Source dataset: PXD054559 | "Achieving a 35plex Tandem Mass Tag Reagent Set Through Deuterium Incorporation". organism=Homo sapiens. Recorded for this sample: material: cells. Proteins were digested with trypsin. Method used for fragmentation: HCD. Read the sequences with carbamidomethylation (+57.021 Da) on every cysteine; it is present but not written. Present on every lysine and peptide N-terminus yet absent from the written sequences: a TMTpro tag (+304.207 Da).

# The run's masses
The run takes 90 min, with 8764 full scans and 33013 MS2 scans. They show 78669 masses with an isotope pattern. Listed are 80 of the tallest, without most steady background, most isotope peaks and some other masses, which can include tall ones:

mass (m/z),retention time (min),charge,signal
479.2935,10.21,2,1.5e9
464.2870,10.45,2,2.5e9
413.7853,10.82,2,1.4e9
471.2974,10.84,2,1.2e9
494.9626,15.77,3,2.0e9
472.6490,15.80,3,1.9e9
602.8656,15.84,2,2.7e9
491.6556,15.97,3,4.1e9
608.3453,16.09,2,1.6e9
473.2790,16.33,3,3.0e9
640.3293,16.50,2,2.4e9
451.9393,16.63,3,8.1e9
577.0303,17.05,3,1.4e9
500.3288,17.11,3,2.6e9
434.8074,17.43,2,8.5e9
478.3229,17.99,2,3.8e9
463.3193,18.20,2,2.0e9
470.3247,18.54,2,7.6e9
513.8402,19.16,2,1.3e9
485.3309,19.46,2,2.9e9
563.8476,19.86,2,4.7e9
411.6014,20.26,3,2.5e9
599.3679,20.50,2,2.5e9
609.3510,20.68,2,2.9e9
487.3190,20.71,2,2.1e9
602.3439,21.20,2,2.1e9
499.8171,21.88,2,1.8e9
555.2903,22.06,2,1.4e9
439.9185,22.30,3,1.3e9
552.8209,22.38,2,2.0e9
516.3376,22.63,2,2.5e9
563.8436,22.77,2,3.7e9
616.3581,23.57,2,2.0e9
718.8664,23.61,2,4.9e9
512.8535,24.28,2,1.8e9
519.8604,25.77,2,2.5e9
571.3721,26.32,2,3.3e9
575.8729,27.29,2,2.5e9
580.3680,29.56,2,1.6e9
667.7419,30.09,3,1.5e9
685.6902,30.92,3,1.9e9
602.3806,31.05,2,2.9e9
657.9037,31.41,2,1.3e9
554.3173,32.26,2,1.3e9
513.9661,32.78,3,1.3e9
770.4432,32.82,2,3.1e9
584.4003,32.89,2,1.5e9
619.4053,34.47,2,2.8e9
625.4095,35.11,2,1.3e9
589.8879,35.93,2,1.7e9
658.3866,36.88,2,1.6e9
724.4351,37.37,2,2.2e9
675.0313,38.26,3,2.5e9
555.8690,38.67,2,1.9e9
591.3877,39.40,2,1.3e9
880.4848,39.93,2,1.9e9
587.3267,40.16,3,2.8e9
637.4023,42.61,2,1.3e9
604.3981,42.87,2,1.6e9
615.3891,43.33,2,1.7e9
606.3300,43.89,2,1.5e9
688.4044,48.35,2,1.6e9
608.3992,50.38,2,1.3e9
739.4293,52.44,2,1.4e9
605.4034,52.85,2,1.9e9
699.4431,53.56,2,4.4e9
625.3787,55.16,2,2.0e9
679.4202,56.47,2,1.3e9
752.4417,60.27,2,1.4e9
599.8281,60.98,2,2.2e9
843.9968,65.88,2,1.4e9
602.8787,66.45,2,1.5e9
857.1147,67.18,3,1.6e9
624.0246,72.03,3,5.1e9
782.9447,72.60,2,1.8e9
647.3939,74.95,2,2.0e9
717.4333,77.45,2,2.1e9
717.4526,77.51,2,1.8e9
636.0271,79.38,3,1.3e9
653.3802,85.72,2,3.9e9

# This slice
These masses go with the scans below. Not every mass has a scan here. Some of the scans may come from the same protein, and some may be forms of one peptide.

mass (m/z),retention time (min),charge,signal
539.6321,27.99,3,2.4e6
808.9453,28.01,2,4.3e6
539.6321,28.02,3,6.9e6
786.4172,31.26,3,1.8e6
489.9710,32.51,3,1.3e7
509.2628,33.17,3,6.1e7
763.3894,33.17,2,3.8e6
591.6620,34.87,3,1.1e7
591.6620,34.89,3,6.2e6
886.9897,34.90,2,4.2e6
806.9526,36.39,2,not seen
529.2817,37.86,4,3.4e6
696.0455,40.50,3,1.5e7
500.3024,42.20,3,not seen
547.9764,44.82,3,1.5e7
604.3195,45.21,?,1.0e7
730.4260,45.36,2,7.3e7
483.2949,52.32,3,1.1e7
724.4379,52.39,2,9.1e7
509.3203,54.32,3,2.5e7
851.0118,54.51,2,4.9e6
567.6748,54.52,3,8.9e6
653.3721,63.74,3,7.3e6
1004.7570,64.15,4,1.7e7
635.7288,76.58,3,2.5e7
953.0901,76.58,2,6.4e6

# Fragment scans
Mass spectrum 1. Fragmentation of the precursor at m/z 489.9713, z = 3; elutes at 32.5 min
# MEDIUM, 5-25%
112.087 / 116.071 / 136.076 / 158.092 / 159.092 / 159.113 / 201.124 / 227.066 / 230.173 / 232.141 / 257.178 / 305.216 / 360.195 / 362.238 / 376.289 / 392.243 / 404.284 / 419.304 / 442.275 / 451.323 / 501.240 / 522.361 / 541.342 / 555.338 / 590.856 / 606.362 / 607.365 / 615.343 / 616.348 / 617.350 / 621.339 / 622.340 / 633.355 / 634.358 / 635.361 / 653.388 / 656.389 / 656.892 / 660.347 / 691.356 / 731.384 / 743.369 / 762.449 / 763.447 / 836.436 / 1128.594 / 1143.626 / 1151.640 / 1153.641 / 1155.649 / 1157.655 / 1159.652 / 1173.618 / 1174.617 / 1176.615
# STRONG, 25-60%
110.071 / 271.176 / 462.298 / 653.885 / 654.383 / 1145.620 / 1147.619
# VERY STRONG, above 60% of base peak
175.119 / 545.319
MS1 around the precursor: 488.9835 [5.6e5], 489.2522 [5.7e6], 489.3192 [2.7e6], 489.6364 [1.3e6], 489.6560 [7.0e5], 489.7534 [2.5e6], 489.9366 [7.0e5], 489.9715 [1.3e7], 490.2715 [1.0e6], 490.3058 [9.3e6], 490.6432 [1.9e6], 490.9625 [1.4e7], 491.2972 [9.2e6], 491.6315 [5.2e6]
Annotated peaks: 175.119 (y_1 +R), 545.319 (y_4 +WAL), 660.347 (y_5 +D), 731.384 (y_6 +A), 462.298 (b_3^2 +KAD), 555.338 (b_4^2 +W), 590.856 (b_5^2 +A), 158.092 (y_1-17), 271.176 (y_2-17), 112.087 (imm R-17), 159.092 (imm W), 305.216 (cleaved tag)
Peptide candidates:
1. KADWALR (99%)
From: Ribonucleoside-diphosphate reductase subunit M2 (RRM2, P31350) (or a close relative)

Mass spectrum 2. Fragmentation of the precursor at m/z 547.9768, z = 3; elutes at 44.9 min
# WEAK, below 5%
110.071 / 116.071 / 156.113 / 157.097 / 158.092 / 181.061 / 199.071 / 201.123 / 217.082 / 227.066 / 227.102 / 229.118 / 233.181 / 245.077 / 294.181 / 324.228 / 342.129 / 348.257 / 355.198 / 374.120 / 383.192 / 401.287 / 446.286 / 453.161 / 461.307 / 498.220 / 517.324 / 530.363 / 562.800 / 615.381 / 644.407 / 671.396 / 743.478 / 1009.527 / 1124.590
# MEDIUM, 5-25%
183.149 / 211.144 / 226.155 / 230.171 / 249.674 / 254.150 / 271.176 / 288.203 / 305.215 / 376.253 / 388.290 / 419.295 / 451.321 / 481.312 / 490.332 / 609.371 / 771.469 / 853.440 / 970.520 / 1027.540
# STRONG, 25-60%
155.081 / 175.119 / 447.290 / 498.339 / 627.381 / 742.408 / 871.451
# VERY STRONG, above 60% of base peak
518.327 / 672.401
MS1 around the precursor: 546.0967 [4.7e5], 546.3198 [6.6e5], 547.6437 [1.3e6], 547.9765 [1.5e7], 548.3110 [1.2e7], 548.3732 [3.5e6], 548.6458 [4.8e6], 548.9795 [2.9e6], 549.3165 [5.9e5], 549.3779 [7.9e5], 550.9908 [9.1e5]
Annotated peaks: 175.119 (y_1 +R), 288.203 (y_2 +L), 401.287 (y_3 +L), 498.339 (y_4 +P), 249.674 (y_4^2), 627.381 (y_5 +E), 742.408 (y_6 +D), 871.451 (y_7 +E), 970.520 (y_8 +V), 1027.540 (y_9 +G), 1124.590 (y_10 +P), 562.800 (y_10^2), 376.253 (b_1 +A), 447.290 (b_2 +A), 518.327 (b_3 +A), 615.381 (b_4 +P), 672.401 (b_5 +G), 771.469 (b_6 +V), 158.092 (y_1-17), 271.176 (y_2-17), 481.312 (y_4-17), 609.371 (y_5-18), 853.440 (y_7-18), 1009.527 (y_9-18), 348.257 (a_1), 419.295 (a_2), 490.332 (a_3), 644.407 (a_5), 743.478 (a_6), 155.081 (PG internal), 157.097 (GV internal), 183.149 (PL-28 internal), 201.123 (VE-28 internal), 211.144 (PL internal), 217.082 (ED-28 internal), 227.066 (ED-18 internal), 227.102 (EP internal), 229.118 (VE internal), 245.077 (ED internal), 254.150 (PGV internal), 324.228 (PLL internal), 342.129 (DEP internal), 374.120 (EDE internal), 383.192 (PGVE internal), 498.220 (PGVED internal), 305.215 (cleaved tag)
Peptide candidates:
1. AAAPGVEDEPLLR (99%)
From: Ribonucleoside-diphosphate reductase subunit M2 (RRM2, P31350)

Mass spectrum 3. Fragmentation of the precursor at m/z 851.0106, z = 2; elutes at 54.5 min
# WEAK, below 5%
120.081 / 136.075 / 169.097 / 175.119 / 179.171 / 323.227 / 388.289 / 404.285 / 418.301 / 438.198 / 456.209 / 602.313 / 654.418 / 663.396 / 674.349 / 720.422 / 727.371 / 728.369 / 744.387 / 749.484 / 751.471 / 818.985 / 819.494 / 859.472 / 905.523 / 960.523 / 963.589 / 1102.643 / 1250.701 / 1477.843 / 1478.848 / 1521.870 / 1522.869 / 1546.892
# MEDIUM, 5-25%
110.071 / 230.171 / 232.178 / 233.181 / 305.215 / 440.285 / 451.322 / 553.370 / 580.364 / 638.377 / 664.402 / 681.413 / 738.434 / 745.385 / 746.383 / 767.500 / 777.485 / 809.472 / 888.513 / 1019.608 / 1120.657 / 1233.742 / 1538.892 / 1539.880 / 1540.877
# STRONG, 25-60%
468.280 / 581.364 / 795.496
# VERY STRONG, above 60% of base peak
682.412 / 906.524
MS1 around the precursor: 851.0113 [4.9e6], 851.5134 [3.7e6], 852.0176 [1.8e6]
Annotated peaks: 451.322 (y_1 +K), 580.364 (y_2 +E), 681.413 (y_3 +T), 738.434 (y_4 +G), 809.472 (y_5 +A), 906.524 (y_6 +P), 1019.608 (y_7 +L), 1120.657 (y_8 +T), 1233.742 (y_9 +I), 468.280 (b_1 +Y), 581.364 (b_2 +I), 682.412 (b_3 +T), 795.496 (b_4 +L), 963.589 (b_6 +PA), 1250.701 (b_9 +GTE), 663.396 (y_3-18), 720.422 (y_4-18), 888.513 (y_6-18), 1102.643 (y_8-18), 664.402 (b_3-18), 777.485 (b_4-18), 440.285 (a_1), 553.370 (a_2), 654.418 (a_3), 767.500 (a_4), 169.097 (PA internal), 456.209 (PAGTE internal), 136.075 (imm Y), 305.215 (cleaved tag)
Peptide candidates:
1. YITLPAGTEK (99%)
From: Rho GTPase-activating protein 4 (ARHGAP4, P98171)

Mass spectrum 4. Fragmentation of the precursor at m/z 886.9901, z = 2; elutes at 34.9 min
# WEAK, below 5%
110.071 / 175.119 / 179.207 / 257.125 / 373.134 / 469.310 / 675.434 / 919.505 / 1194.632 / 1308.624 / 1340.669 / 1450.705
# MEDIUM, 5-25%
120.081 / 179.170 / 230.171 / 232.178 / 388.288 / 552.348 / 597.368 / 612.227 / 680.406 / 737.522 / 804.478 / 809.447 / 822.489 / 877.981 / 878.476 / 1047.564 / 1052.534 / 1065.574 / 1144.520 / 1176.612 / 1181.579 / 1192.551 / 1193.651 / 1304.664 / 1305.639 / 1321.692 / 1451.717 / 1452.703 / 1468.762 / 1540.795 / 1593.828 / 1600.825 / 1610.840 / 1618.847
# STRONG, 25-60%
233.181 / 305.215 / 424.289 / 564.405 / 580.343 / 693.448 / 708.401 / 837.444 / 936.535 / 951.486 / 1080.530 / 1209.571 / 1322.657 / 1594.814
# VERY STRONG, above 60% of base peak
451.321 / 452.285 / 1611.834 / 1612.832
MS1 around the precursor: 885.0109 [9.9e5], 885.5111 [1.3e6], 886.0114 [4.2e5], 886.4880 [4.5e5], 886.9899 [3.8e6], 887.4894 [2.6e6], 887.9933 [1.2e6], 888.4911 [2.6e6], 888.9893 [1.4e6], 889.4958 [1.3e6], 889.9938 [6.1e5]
Annotated peaks: 451.321 (y_1 +K), 564.405 (y_2 +L), 693.448 (y_3 +E), 822.489 (y_4 +E), 936.535 (y_5 +N), 1065.574 (y_6 +E), 1321.692 (y_8 +QQ), 452.285 (b_1 +F), 580.343 (b_2 +Q), 708.401 (b_3 +Q), 837.444 (b_4 +E), 951.486 (b_5 +N), 1080.530 (b_6 +E), 1209.571 (b_7 +E), 1322.657 (b_8 +L), 675.434 (y_3-18), 804.478 (y_4-18), 919.505 (y_5-17), 1047.564 (y_6-18), 1176.612 (y_7-17), 1192.551 (b_7-17), 1305.639 (b_8-17), 424.289 (a_1), 552.348 (a_2), 680.406 (a_3), 809.447 (a_4), 1052.534 (a_6), 1181.579 (a_7), 877.981 (precursor-18^2), 878.476 (precursor-17^2), 257.125 (QQ internal), 373.134 (ENE internal), 120.081 (imm F), 305.215 (cleaved tag)
Peptide candidates:
1. FQQENEELK (99%)
From: Microtubule-associated tumor suppressor 1 (MTUS1, Q9ULD2)

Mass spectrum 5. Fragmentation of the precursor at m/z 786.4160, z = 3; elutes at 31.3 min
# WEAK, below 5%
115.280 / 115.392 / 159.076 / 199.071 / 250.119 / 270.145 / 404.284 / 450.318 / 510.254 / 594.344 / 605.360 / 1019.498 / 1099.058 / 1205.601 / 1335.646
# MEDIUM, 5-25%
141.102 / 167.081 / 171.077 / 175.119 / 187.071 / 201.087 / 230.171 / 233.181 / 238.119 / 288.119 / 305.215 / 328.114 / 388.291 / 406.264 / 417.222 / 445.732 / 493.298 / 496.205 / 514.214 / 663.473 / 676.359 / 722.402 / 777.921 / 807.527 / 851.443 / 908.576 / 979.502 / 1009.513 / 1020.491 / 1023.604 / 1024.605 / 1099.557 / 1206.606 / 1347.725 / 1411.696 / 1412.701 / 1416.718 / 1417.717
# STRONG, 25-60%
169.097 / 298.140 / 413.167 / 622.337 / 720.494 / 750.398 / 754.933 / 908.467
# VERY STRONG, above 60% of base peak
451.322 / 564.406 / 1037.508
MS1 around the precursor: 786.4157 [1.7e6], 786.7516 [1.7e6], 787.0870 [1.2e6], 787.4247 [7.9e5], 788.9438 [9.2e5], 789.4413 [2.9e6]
Annotated peaks: 451.322 (y_1 +K), 564.406 (y_2 +I), 663.473 (y_3 +V), 720.494 (y_4 +G), 807.527 (y_5 +S), 908.576 (y_6 +T), 1023.604 (y_7 +D), 406.264 (b_1 +T), 493.298 (b_2 +S), 622.337 (b_3 +E), 750.398 (b_4 +Q), 851.443 (b_5 +T), 908.467 (b_6 +G), 1037.508 (b_7 +E), 1205.601 (b_9 +PA), 1019.498 (b_7-18), 1020.491 (b_7-17), 594.344 (a_3), 722.402 (a_4), 1009.513 (a_7), 141.102 (PA-28 internal), 159.076 (TG internal), 169.097 (PA internal), 187.071 (GE internal), 201.087 (AE internal), 288.119 (TGE internal), 298.140 (EPA internal), 413.167 (PAED internal), 514.214 (PAEDT internal), 305.215 (cleaved tag), 1024.605 (y_7 isotope), 1206.606 (b_9 isotope)
Peptide candidates:
1. TSEQTGEPAEDTSGVIK (99%)
From: tRNA-dihydrouridine(20) synthase [NAD(P)+]-like (DUS2, Q9NX74)

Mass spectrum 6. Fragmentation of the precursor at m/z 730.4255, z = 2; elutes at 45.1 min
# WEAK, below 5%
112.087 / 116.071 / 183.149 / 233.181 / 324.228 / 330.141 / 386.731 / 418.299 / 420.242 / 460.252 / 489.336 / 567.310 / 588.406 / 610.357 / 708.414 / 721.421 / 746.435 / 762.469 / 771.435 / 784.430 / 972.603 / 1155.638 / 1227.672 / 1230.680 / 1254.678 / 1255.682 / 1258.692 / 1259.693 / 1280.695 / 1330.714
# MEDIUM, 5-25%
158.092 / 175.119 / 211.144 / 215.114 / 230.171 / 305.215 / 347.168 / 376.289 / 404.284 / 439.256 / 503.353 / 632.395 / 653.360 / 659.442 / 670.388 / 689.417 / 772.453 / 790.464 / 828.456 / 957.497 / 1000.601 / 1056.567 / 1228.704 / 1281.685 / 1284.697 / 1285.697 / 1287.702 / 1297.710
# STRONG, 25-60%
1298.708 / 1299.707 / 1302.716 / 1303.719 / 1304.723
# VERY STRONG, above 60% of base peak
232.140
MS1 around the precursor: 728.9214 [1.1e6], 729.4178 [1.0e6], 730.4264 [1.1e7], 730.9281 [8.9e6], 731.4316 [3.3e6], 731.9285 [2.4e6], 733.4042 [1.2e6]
Annotated peaks: 175.119 (y_1 +R), 232.140 (y_2 +G), 347.168 (y_3 +D), 460.252 (y_4 +I), 670.388 (y_6 +PL), 771.435 (y_7 +T), 828.456 (y_8 +G), 957.497 (y_9 +E), 1056.567 (y_10 +V), 404.284 (b_1 +V), 503.353 (b_2 +V), 632.395 (b_3 +E), 689.417 (b_4 +G), 790.464 (b_5 +T), 1000.601 (b_7 +PL), 1228.704 (b_9 +ID), 158.092 (y_1-17), 215.114 (y_2-17), 330.141 (y_3-17), 653.360 (y_6-17), 772.453 (b_5-18), 376.289 (a_1), 762.469 (a_5), 972.603 (a_7), 721.421 (precursor-18^2), 183.149 (PL-28 internal), 211.144 (PL internal), 324.228 (PLI internal), 439.256 (PLID internal), 112.087 (imm R-17), 305.215 (cleaved tag)
Peptide candidates:
1. VVEGTPLIDGR (99%)
From: Delta(14)-sterol reductase LBR (LBR, Q14739)

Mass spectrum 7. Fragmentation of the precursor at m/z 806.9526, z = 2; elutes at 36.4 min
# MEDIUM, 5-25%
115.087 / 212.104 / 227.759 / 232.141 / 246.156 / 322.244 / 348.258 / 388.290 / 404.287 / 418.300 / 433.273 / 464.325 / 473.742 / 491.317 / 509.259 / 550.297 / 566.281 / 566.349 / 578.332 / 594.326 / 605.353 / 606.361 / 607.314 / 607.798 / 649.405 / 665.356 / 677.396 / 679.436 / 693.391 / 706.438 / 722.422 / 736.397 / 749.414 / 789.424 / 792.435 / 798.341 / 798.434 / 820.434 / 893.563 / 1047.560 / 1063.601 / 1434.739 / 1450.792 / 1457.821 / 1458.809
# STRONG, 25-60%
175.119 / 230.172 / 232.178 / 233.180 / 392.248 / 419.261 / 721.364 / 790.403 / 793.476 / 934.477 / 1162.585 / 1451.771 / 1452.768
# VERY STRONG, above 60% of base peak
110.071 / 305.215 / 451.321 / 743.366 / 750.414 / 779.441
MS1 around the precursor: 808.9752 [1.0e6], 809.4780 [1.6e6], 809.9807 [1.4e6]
Annotated peaks: 451.321 (y_1 +K), 566.349 (y_2 +D), 679.436 (y_3 +L), 793.476 (y_4 +N), 1063.601 (y_7 +GNV), 419.261 (b_1 +N), 550.297 (b_2 +M), 607.314 (b_3 +G), 721.364 (b_4 +N), 820.434 (b_5 +V), 934.477 (b_6 +N), 1047.560 (b_7 +L), 1162.585 (b_8 +D), 792.435 (a_5), 798.434 (precursor-17^2), 305.215 (cleaved tag)
Peptide candidates:
1. NMGNVNLDK (99%)
From: Rho GTPase-activating protein 29 (ARHGAP29, Q52LW3)

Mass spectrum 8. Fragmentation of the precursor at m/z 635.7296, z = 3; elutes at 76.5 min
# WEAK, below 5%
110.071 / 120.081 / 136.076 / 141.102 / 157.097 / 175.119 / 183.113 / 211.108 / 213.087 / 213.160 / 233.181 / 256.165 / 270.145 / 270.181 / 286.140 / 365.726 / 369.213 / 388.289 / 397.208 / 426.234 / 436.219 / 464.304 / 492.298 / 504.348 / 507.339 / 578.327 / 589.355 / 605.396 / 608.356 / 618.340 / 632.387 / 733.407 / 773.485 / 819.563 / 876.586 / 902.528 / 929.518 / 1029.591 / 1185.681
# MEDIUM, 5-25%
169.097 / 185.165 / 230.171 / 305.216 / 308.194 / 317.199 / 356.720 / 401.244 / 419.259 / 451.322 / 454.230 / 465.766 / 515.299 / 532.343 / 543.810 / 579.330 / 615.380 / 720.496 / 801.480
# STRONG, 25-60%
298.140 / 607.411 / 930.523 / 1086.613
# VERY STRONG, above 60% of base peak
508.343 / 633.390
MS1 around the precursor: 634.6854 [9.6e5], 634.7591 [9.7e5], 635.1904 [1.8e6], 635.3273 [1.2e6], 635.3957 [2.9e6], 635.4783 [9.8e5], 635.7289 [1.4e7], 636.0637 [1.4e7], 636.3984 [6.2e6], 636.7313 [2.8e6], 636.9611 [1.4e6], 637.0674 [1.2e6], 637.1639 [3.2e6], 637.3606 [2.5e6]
Annotated peaks: 451.322 (y_1 +K), 508.343 (y_2 +G), 607.411 (y_3 +V), 720.496 (y_4 +L), 819.563 (y_5 +V), 876.586 (y_6 +G), 419.259 (b_1 +N), 532.343 (b_2 +I), 633.390 (b_3 +T), 801.480 (b_5 +PA), 930.523 (b_6 +E), 1029.591 (b_7 +V), 1086.613 (b_8 +G), 1185.681 (b_9 +V), 615.380 (b_3-18), 504.348 (a_2), 605.396 (a_3), 773.485 (a_5), 902.528 (a_6), 141.102 (PA-28 internal), 157.097 (VG internal), 169.097 (PA internal), 185.165 (VL-28 internal), 213.160 (VL internal), 256.165 (VGV internal), 270.145 (TPA internal), 270.181 (GVL internal), 286.140 (EVG internal), 298.140 (PAE internal), 397.208 (PAEV internal), 454.230 (PAEVG internal), 305.216 (cleaved tag)
Peptide candidates:
1. NITPAEVGVLVGK (99%)
From: Profilin-1 (PFN1, P07737)

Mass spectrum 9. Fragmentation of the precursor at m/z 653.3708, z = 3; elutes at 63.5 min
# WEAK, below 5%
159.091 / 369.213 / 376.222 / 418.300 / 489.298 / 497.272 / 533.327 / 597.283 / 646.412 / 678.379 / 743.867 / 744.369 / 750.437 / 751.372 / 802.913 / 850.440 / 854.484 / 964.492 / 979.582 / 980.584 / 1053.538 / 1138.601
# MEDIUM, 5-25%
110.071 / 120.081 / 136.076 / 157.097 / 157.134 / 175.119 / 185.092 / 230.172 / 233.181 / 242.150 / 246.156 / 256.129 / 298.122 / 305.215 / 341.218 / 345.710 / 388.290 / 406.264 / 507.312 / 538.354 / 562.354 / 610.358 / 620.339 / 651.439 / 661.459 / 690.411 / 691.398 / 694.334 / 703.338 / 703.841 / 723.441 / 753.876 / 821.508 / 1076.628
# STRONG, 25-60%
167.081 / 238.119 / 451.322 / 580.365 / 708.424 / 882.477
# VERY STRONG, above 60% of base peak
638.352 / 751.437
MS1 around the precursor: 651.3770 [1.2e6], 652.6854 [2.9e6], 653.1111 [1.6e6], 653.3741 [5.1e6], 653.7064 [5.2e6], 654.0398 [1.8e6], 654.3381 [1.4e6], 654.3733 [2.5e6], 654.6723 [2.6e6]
Annotated peaks: 451.322 (y_1 +K), 580.365 (y_2 +E), 708.424 (y_3 +Q), 821.508 (y_4 +L), 979.582 (y_6 +SA), 1076.628 (y_7 +P), 406.264 (b_1 +T), 507.312 (b_2 +T), 638.352 (b_3 +M), 751.437 (b_4 +I), 882.477 (b_5 +M), 562.354 (y_2-18), 690.411 (y_3-18), 691.398 (y_3-17), 345.710 (y_3-18^2), 489.298 (b_2-18), 620.339 (b_3-18), 610.358 (a_3), 723.441 (a_4), 854.484 (a_5), 157.097 (PS-28 internal), 167.081 (PS-18 internal), 185.092 (PS internal), 238.119 (PSA-18 internal), 242.150 (LQ internal), 256.129 (PSA internal), 369.213 (PSAL internal), 497.272 (PSALQ internal), 305.215 (cleaved tag), 980.584 (y_6 isotope)
Peptide candidates:
1. TTMIMPSALQEK (99%)
From: Rho GTPase-activating protein 29 (ARHGAP29, Q52LW3)

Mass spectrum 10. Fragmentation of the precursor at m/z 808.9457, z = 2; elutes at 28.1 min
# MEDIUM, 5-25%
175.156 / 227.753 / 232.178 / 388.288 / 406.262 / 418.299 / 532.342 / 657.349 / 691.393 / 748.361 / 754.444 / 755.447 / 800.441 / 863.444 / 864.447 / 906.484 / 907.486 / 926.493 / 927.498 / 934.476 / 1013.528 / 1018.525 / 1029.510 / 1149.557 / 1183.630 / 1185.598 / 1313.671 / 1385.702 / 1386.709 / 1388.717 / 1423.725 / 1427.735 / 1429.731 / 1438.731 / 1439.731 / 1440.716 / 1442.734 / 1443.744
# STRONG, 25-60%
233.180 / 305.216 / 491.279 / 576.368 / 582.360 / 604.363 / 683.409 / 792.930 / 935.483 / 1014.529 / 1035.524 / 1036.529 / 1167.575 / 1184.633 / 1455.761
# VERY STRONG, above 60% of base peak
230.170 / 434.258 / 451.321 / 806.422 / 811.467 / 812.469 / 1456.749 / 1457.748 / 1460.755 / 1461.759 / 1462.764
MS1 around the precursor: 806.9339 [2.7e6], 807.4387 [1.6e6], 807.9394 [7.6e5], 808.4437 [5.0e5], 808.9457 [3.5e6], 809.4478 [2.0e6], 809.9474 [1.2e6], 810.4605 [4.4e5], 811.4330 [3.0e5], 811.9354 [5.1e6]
Annotated peaks: 451.321 (y_1 +K), 582.360 (y_2 +M), 683.409 (y_3 +T), 754.444 (y_4 +A), 811.467 (y_5 +G), 926.493 (y_6 +D), 1013.528 (y_7 +S), 1183.630 (y_9 +GI), 434.258 (b_1 +E), 491.279 (b_2 +G), 604.363 (b_3 +I), 691.393 (b_4 +S), 806.422 (b_5 +D), 863.444 (b_6 +G), 934.476 (b_7 +A), 1035.524 (b_8 +T), 406.262 (a_1), 576.368 (a_3), 906.484 (a_7), 305.216 (cleaved tag), 907.486 (a_7 isotope), 1036.529 (b_8 isotope)
Peptide candidates:
1. EGISDGATMK (99%)
From: RAC-beta serine/threonine-protein kinase (AKT2, P31751)

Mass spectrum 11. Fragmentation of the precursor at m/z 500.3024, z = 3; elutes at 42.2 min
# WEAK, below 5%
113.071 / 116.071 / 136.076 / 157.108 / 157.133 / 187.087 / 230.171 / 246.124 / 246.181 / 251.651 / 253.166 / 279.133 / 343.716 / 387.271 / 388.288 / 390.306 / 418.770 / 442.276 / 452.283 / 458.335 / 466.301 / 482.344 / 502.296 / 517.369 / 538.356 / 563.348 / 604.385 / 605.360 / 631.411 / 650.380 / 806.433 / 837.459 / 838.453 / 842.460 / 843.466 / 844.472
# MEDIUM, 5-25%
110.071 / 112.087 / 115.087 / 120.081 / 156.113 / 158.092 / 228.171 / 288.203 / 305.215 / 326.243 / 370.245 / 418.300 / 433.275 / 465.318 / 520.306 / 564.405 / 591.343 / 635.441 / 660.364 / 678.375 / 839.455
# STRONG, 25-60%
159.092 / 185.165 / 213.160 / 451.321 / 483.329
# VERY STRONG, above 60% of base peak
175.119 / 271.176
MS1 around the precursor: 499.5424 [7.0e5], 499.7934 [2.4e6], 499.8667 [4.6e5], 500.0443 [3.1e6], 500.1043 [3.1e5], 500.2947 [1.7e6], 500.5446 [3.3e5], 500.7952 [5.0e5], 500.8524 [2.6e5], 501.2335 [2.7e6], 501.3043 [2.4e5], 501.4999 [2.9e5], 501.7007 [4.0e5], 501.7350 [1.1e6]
Annotated peaks: 451.321 (y_1 +K), 564.405 (y_2 +L), 635.441 (y_3 +A), 433.275 (b_1 +Q), 520.306 (b_2 +S), 591.343 (b_3 +A), 678.375 (b_4 +S), 502.296 (b_2-18), 660.364 (b_4-18), 563.348 (a_3), 650.380 (a_4), 159.092 (imm W), 305.215 (cleaved tag)
Peptide candidates:
1. QSASWALK (99%)
From: Tetratricopeptide repeat protein 14 (TTC14, Q96N46)

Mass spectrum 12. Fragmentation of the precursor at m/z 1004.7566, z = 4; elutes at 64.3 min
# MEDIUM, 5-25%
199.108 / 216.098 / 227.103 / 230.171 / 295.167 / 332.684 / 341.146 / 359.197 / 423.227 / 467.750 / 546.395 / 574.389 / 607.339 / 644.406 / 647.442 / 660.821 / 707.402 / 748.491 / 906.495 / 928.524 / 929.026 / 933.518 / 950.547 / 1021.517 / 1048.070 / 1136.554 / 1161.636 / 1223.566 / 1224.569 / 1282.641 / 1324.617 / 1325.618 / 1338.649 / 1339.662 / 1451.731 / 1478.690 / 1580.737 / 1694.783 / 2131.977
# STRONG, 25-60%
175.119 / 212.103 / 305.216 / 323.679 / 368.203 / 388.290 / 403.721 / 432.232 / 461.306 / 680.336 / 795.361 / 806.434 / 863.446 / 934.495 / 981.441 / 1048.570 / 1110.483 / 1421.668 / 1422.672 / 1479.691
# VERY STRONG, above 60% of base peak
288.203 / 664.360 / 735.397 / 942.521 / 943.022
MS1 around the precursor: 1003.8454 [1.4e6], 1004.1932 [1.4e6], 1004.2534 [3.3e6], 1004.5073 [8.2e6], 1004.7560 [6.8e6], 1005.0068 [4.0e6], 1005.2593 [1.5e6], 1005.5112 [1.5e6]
Annotated peaks: 175.119 (y_1 +R), 288.203 (y_2 +L), 680.336 (y_5 +NYD), 795.361 (y_6 +D), 981.441 (y_7 +W), 1110.483 (y_8 +E), 1223.566 (y_9 +L), 1324.617 (y_10 +T), 1421.668 (y_11 +P), 1478.690 (y_12 +G), 607.339 (b_4), 664.360 (b_5 +G), 216.098 (GTG internal), 644.406 (KPN internal), 647.442 (TIK internal), 748.491 (TTIK internal), 305.216 (cleaved tag), 1224.569 (y_9 isotope), 1325.618 (y_10 isotope), 1422.672 (y_11 isotope), 1479.691 (y_12 isotope)
Peptide candidates:
1. GSGTGVAGASDTTIKPNAENTGPTLEWDNYDLR (55%)
2. GSGTGAVGASDTTIKPNAENTGPTLEWDNYDLR (30%)
Two adjacent residues could be the other way round.
From: RANBP2-like and GRIP domain-containing protein 8 (RGPD8, O14715), if the peptide is right

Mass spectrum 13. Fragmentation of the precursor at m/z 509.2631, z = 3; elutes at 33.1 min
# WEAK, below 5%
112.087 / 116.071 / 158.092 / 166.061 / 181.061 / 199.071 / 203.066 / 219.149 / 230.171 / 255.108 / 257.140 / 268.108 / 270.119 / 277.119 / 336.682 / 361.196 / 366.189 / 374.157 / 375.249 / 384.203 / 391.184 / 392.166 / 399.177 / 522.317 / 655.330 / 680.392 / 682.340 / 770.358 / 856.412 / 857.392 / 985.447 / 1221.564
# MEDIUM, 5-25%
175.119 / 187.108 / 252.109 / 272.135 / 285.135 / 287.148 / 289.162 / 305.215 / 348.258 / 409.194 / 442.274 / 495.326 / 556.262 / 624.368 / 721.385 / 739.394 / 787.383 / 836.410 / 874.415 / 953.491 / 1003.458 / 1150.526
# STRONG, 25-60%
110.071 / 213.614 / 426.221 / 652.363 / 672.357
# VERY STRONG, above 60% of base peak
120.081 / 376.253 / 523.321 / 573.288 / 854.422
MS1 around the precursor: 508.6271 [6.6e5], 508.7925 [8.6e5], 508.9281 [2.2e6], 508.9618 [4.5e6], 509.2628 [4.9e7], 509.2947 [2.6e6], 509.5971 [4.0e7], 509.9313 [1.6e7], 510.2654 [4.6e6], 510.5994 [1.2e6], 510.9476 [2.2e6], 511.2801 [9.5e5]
Annotated peaks: 175.119 (y_1 +R), 289.162 (y_2 +N), 426.221 (y_3 +H), 213.614 (y_3^2), 573.288 (y_4 +F), 287.148 (y_4^2), 672.357 (y_5 +V), 336.682 (y_5^2), 787.383 (y_6 +D), 874.415 (y_7 +S), 1003.458 (y_8 +E), 1150.526 (y_9 +F), 376.253 (b_1 +A), 523.321 (b_2 +F), 652.363 (b_3 +E), 739.394 (b_4 +S), 854.422 (b_5 +D), 953.491 (b_6 +V), 158.092 (y_1-17), 272.135 (y_2-17), 409.194 (y_3-17), 556.262 (y_4-17), 655.330 (y_5-17), 770.358 (y_6-17), 856.412 (y_7-18), 857.392 (y_7-17), 985.447 (y_8-18), 721.385 (b_4-18), 836.410 (b_5-18), 348.258 (a_1), 495.326 (a_2), 624.368 (a_3), 203.066 (SD internal), 252.109 (HN internal), 257.140 (FH-28 internal), 277.119 (FE internal), 285.135 (FH internal), 384.203 (VFH internal), 399.177 (FHN internal), 110.071 (imm H), 112.087 (imm R-17), 120.081 (imm F), 305.215 (cleaved tag)
Peptide candidates:
1. AFESDVFHNR (99%)
From: TRAF-type zinc finger domain-containing protein 1 (TRAFD1, O14545)

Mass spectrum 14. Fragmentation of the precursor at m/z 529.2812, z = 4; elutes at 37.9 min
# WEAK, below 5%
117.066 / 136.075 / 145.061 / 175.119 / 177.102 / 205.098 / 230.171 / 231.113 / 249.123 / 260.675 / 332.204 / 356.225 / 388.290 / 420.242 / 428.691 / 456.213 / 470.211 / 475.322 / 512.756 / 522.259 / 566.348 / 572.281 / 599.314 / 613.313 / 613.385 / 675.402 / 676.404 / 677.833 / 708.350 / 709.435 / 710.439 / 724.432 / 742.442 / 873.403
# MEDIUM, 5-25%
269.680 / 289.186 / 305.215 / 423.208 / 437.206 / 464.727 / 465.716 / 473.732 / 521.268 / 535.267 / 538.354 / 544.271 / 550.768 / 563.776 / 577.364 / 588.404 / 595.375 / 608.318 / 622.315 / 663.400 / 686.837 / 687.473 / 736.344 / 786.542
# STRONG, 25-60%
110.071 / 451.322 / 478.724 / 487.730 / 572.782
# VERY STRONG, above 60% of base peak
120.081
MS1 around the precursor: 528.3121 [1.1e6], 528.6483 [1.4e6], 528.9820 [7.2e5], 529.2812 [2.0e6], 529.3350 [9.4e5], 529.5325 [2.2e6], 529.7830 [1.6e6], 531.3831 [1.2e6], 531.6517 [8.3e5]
Annotated peaks: 451.322 (y_1 +K), 538.354 (y_2 +S), 269.680 (y_2^2), 595.375 (y_3 +G), 742.442 (y_4 +F), 420.242 (b_1 +D), 535.267 (b_2 +D), 736.344 (b_4 +SN), 873.403 (b_5 +H), 437.206 (b_5^2), 487.730 (b_6^2 +T), 544.271 (b_7^2 +I), 572.782 (b_8^2 +G), 622.315 (b_9^2 +V), 686.837 (b_10^2 +E), 260.675 (y_2-18^2), 577.364 (y_3-18), 289.186 (y_3-18^2), 724.432 (y_4-18), 428.691 (b_5-17^2), 478.724 (b_6-18^2), 563.776 (b_8-18^2), 613.313 (b_9-18^2), 677.833 (b_10-18^2), 708.350 (a_4), 117.066 (GS-28 internal), 145.061 (GS internal), 177.102 (FG-28 internal), 205.098 (FG internal), 110.071 (imm H), 120.081 (imm F), 305.215 (cleaved tag)
Peptide candidates:
1. DDSNHTIGVEFGSK (99%)
From: Ras-related protein Rab-4A (RAB4A, P20338)

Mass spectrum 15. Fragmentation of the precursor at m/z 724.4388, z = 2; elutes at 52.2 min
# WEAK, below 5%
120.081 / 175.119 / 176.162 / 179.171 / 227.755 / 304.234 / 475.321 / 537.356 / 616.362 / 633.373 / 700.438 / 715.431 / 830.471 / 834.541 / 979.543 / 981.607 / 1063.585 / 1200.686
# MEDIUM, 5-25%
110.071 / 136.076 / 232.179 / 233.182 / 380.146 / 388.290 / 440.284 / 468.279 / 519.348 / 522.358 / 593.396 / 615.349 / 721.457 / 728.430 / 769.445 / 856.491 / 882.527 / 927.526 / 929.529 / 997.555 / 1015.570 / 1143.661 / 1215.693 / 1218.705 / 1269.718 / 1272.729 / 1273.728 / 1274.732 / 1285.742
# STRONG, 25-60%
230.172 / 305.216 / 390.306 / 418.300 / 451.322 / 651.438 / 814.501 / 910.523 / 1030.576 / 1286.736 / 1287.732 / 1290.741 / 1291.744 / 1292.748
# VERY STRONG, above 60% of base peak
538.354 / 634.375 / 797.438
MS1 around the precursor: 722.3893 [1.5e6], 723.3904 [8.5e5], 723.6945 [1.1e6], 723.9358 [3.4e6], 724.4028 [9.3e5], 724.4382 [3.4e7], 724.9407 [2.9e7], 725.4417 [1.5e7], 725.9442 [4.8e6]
Annotated peaks: 451.322 (y_1 +K), 538.354 (y_2 +S), 651.438 (y_3 +I), 814.501 (y_4 +Y), 929.529 (y_5 +D), 1030.576 (y_6 +T), 418.300 (b_1 +L), 519.348 (b_2 +T), 634.375 (b_3 +D), 797.438 (b_4 +Y), 910.523 (b_5 +I), 997.555 (b_6 +S), 616.362 (b_3-18), 979.543 (b_6-18), 390.306 (a_1), 769.445 (a_4), 882.527 (a_5), 715.431 (precursor-18^2), 380.146 (TDY internal), 136.076 (imm Y), 305.216 (cleaved tag)
Peptide candidates:
1. LTDYISK (99%)
From: PRA1 family protein 3 (ARL6IP5, O75915)

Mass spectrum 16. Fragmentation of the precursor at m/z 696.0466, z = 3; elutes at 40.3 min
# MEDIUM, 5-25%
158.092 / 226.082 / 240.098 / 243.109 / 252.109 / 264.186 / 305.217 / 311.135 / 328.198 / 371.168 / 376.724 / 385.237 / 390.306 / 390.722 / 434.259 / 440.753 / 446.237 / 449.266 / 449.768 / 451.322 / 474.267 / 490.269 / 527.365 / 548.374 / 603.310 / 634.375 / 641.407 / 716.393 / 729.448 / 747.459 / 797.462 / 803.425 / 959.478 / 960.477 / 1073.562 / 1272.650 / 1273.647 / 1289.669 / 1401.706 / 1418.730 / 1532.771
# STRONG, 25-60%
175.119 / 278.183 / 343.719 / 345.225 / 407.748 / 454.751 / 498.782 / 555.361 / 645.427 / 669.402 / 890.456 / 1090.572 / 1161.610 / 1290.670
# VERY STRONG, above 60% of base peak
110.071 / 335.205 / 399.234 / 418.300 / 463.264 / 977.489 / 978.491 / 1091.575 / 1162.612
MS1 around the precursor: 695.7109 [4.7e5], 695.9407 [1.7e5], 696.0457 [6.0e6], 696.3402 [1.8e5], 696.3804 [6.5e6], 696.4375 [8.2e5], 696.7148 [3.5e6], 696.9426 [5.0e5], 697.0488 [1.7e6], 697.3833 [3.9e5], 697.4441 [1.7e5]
Annotated peaks: 175.119 (y_1 +R), 345.225 (y_3 +GL), 474.267 (y_4 +E), 603.310 (y_5 +E), 716.393 (y_6 +I), 803.425 (y_7 +S), 890.456 (y_8 +S), 977.489 (y_9 +S), 1090.572 (y_10 +L), 1161.610 (y_11 +A), 1289.669 (y_12 +Q), 418.300 (b_1 +L), 555.361 (b_2 +H), 278.183 (b_2^2), 669.402 (b_3 +N), 335.205 (b_3^2), 797.462 (b_4 +Q), 399.234 (b_4^2), 463.264 (b_5^2 +Q), 498.782 (b_6^2 +A), 158.092 (y_1-17), 328.198 (y_3-17), 959.478 (y_9-18), 1272.650 (y_12-17), 390.722 (b_4-17^2), 454.751 (b_5-17^2), 490.269 (b_6-17^2), 390.306 (a_1), 527.365 (a_2), 641.407 (a_3), 243.109 (NQ internal), 252.109 (HN internal), 371.168 (NQQ internal), 110.071 (imm H), 305.217 (cleaved tag), 978.491 (y_9 isotope), 1273.647 (y_12-17 isotope)
Peptide candidates:
1. LHNQQALSSSIEEGLR (99%)
From: E3 ubiquitin-protein ligase RING1 (RING1, Q06587)

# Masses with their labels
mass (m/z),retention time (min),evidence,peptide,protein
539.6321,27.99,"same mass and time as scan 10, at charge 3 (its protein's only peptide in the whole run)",EGISDGATMK,AKT2 (rests on one peptide)
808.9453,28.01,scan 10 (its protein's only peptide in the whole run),EGISDGATMK,AKT2 (rests on one peptide)
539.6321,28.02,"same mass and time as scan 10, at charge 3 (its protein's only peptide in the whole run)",EGISDGATMK,AKT2 (rests on one peptide)
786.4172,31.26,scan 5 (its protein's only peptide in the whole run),TSEQTGEPAEDTSGVIK,DUS2 (rests on one peptide)
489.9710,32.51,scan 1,KADWALR,RRM2 (or a close relative)
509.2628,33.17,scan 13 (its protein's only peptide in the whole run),AFESDVFHNR,TRAFD1 (rests on one peptide)
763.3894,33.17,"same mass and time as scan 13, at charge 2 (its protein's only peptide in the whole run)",AFESDVFHNR,TRAFD1 (rests on one peptide)
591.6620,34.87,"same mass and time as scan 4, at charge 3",FQQENEELK,MTUS1
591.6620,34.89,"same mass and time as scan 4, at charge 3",FQQENEELK,MTUS1
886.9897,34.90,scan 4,FQQENEELK,MTUS1
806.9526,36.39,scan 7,NMGNVNLDK,ARHGAP29
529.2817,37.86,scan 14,DDSNHTIGVEFGSK,RAB4A
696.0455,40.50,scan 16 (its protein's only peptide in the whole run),LHNQQALSSSIEEGLR,RING1 (rests on one peptide)
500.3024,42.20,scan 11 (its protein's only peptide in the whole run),QSASWALK,TTC14 (rests on one peptide)
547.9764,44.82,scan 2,AAAPGVEDEPLLR,RRM2
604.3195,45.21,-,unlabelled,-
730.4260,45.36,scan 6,VVEGTPLIDGR,LBR
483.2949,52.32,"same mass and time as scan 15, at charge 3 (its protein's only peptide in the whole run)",LTDYISK,ARL6IP5 (rests on one peptide)
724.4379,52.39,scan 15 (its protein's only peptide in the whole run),LTDYISK,ARL6IP5 (rests on one peptide)
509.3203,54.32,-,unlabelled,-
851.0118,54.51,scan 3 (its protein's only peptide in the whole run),YITLPAGTEK,ARHGAP4 (rests on one peptide)
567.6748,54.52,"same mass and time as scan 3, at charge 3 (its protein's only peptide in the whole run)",YITLPAGTEK,ARHGAP4 (rests on one peptide)
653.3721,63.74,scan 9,TTMIMPSALQEK,ARHGAP29
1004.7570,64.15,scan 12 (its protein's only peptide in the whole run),GSGTGVAGASDTTIKPNAENTGPTLEWDNYDLR (uncertain),"RGPD8, if the peptide is right (rests on one peptide)"
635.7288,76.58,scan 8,NITPAEVGVLVGK,PFN1
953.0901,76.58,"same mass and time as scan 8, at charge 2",NITPAEVGVLVGK,PFN1

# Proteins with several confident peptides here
- Scans 1 and 2: 2 peptides of Ribonucleoside-diphosphate reductase subunit M2 (RRM2, P31350). These scans cover residues 62-74 and 206-212 of its 389 residues. 1 of the peptides could also come from a close relative.
- Scans 7 and 9: 2 peptides of Rho GTPase-activating protein 29 (ARHGAP29, Q52LW3). These scans cover residues 1038-1046 and 1094-1105 of its 1261 residues.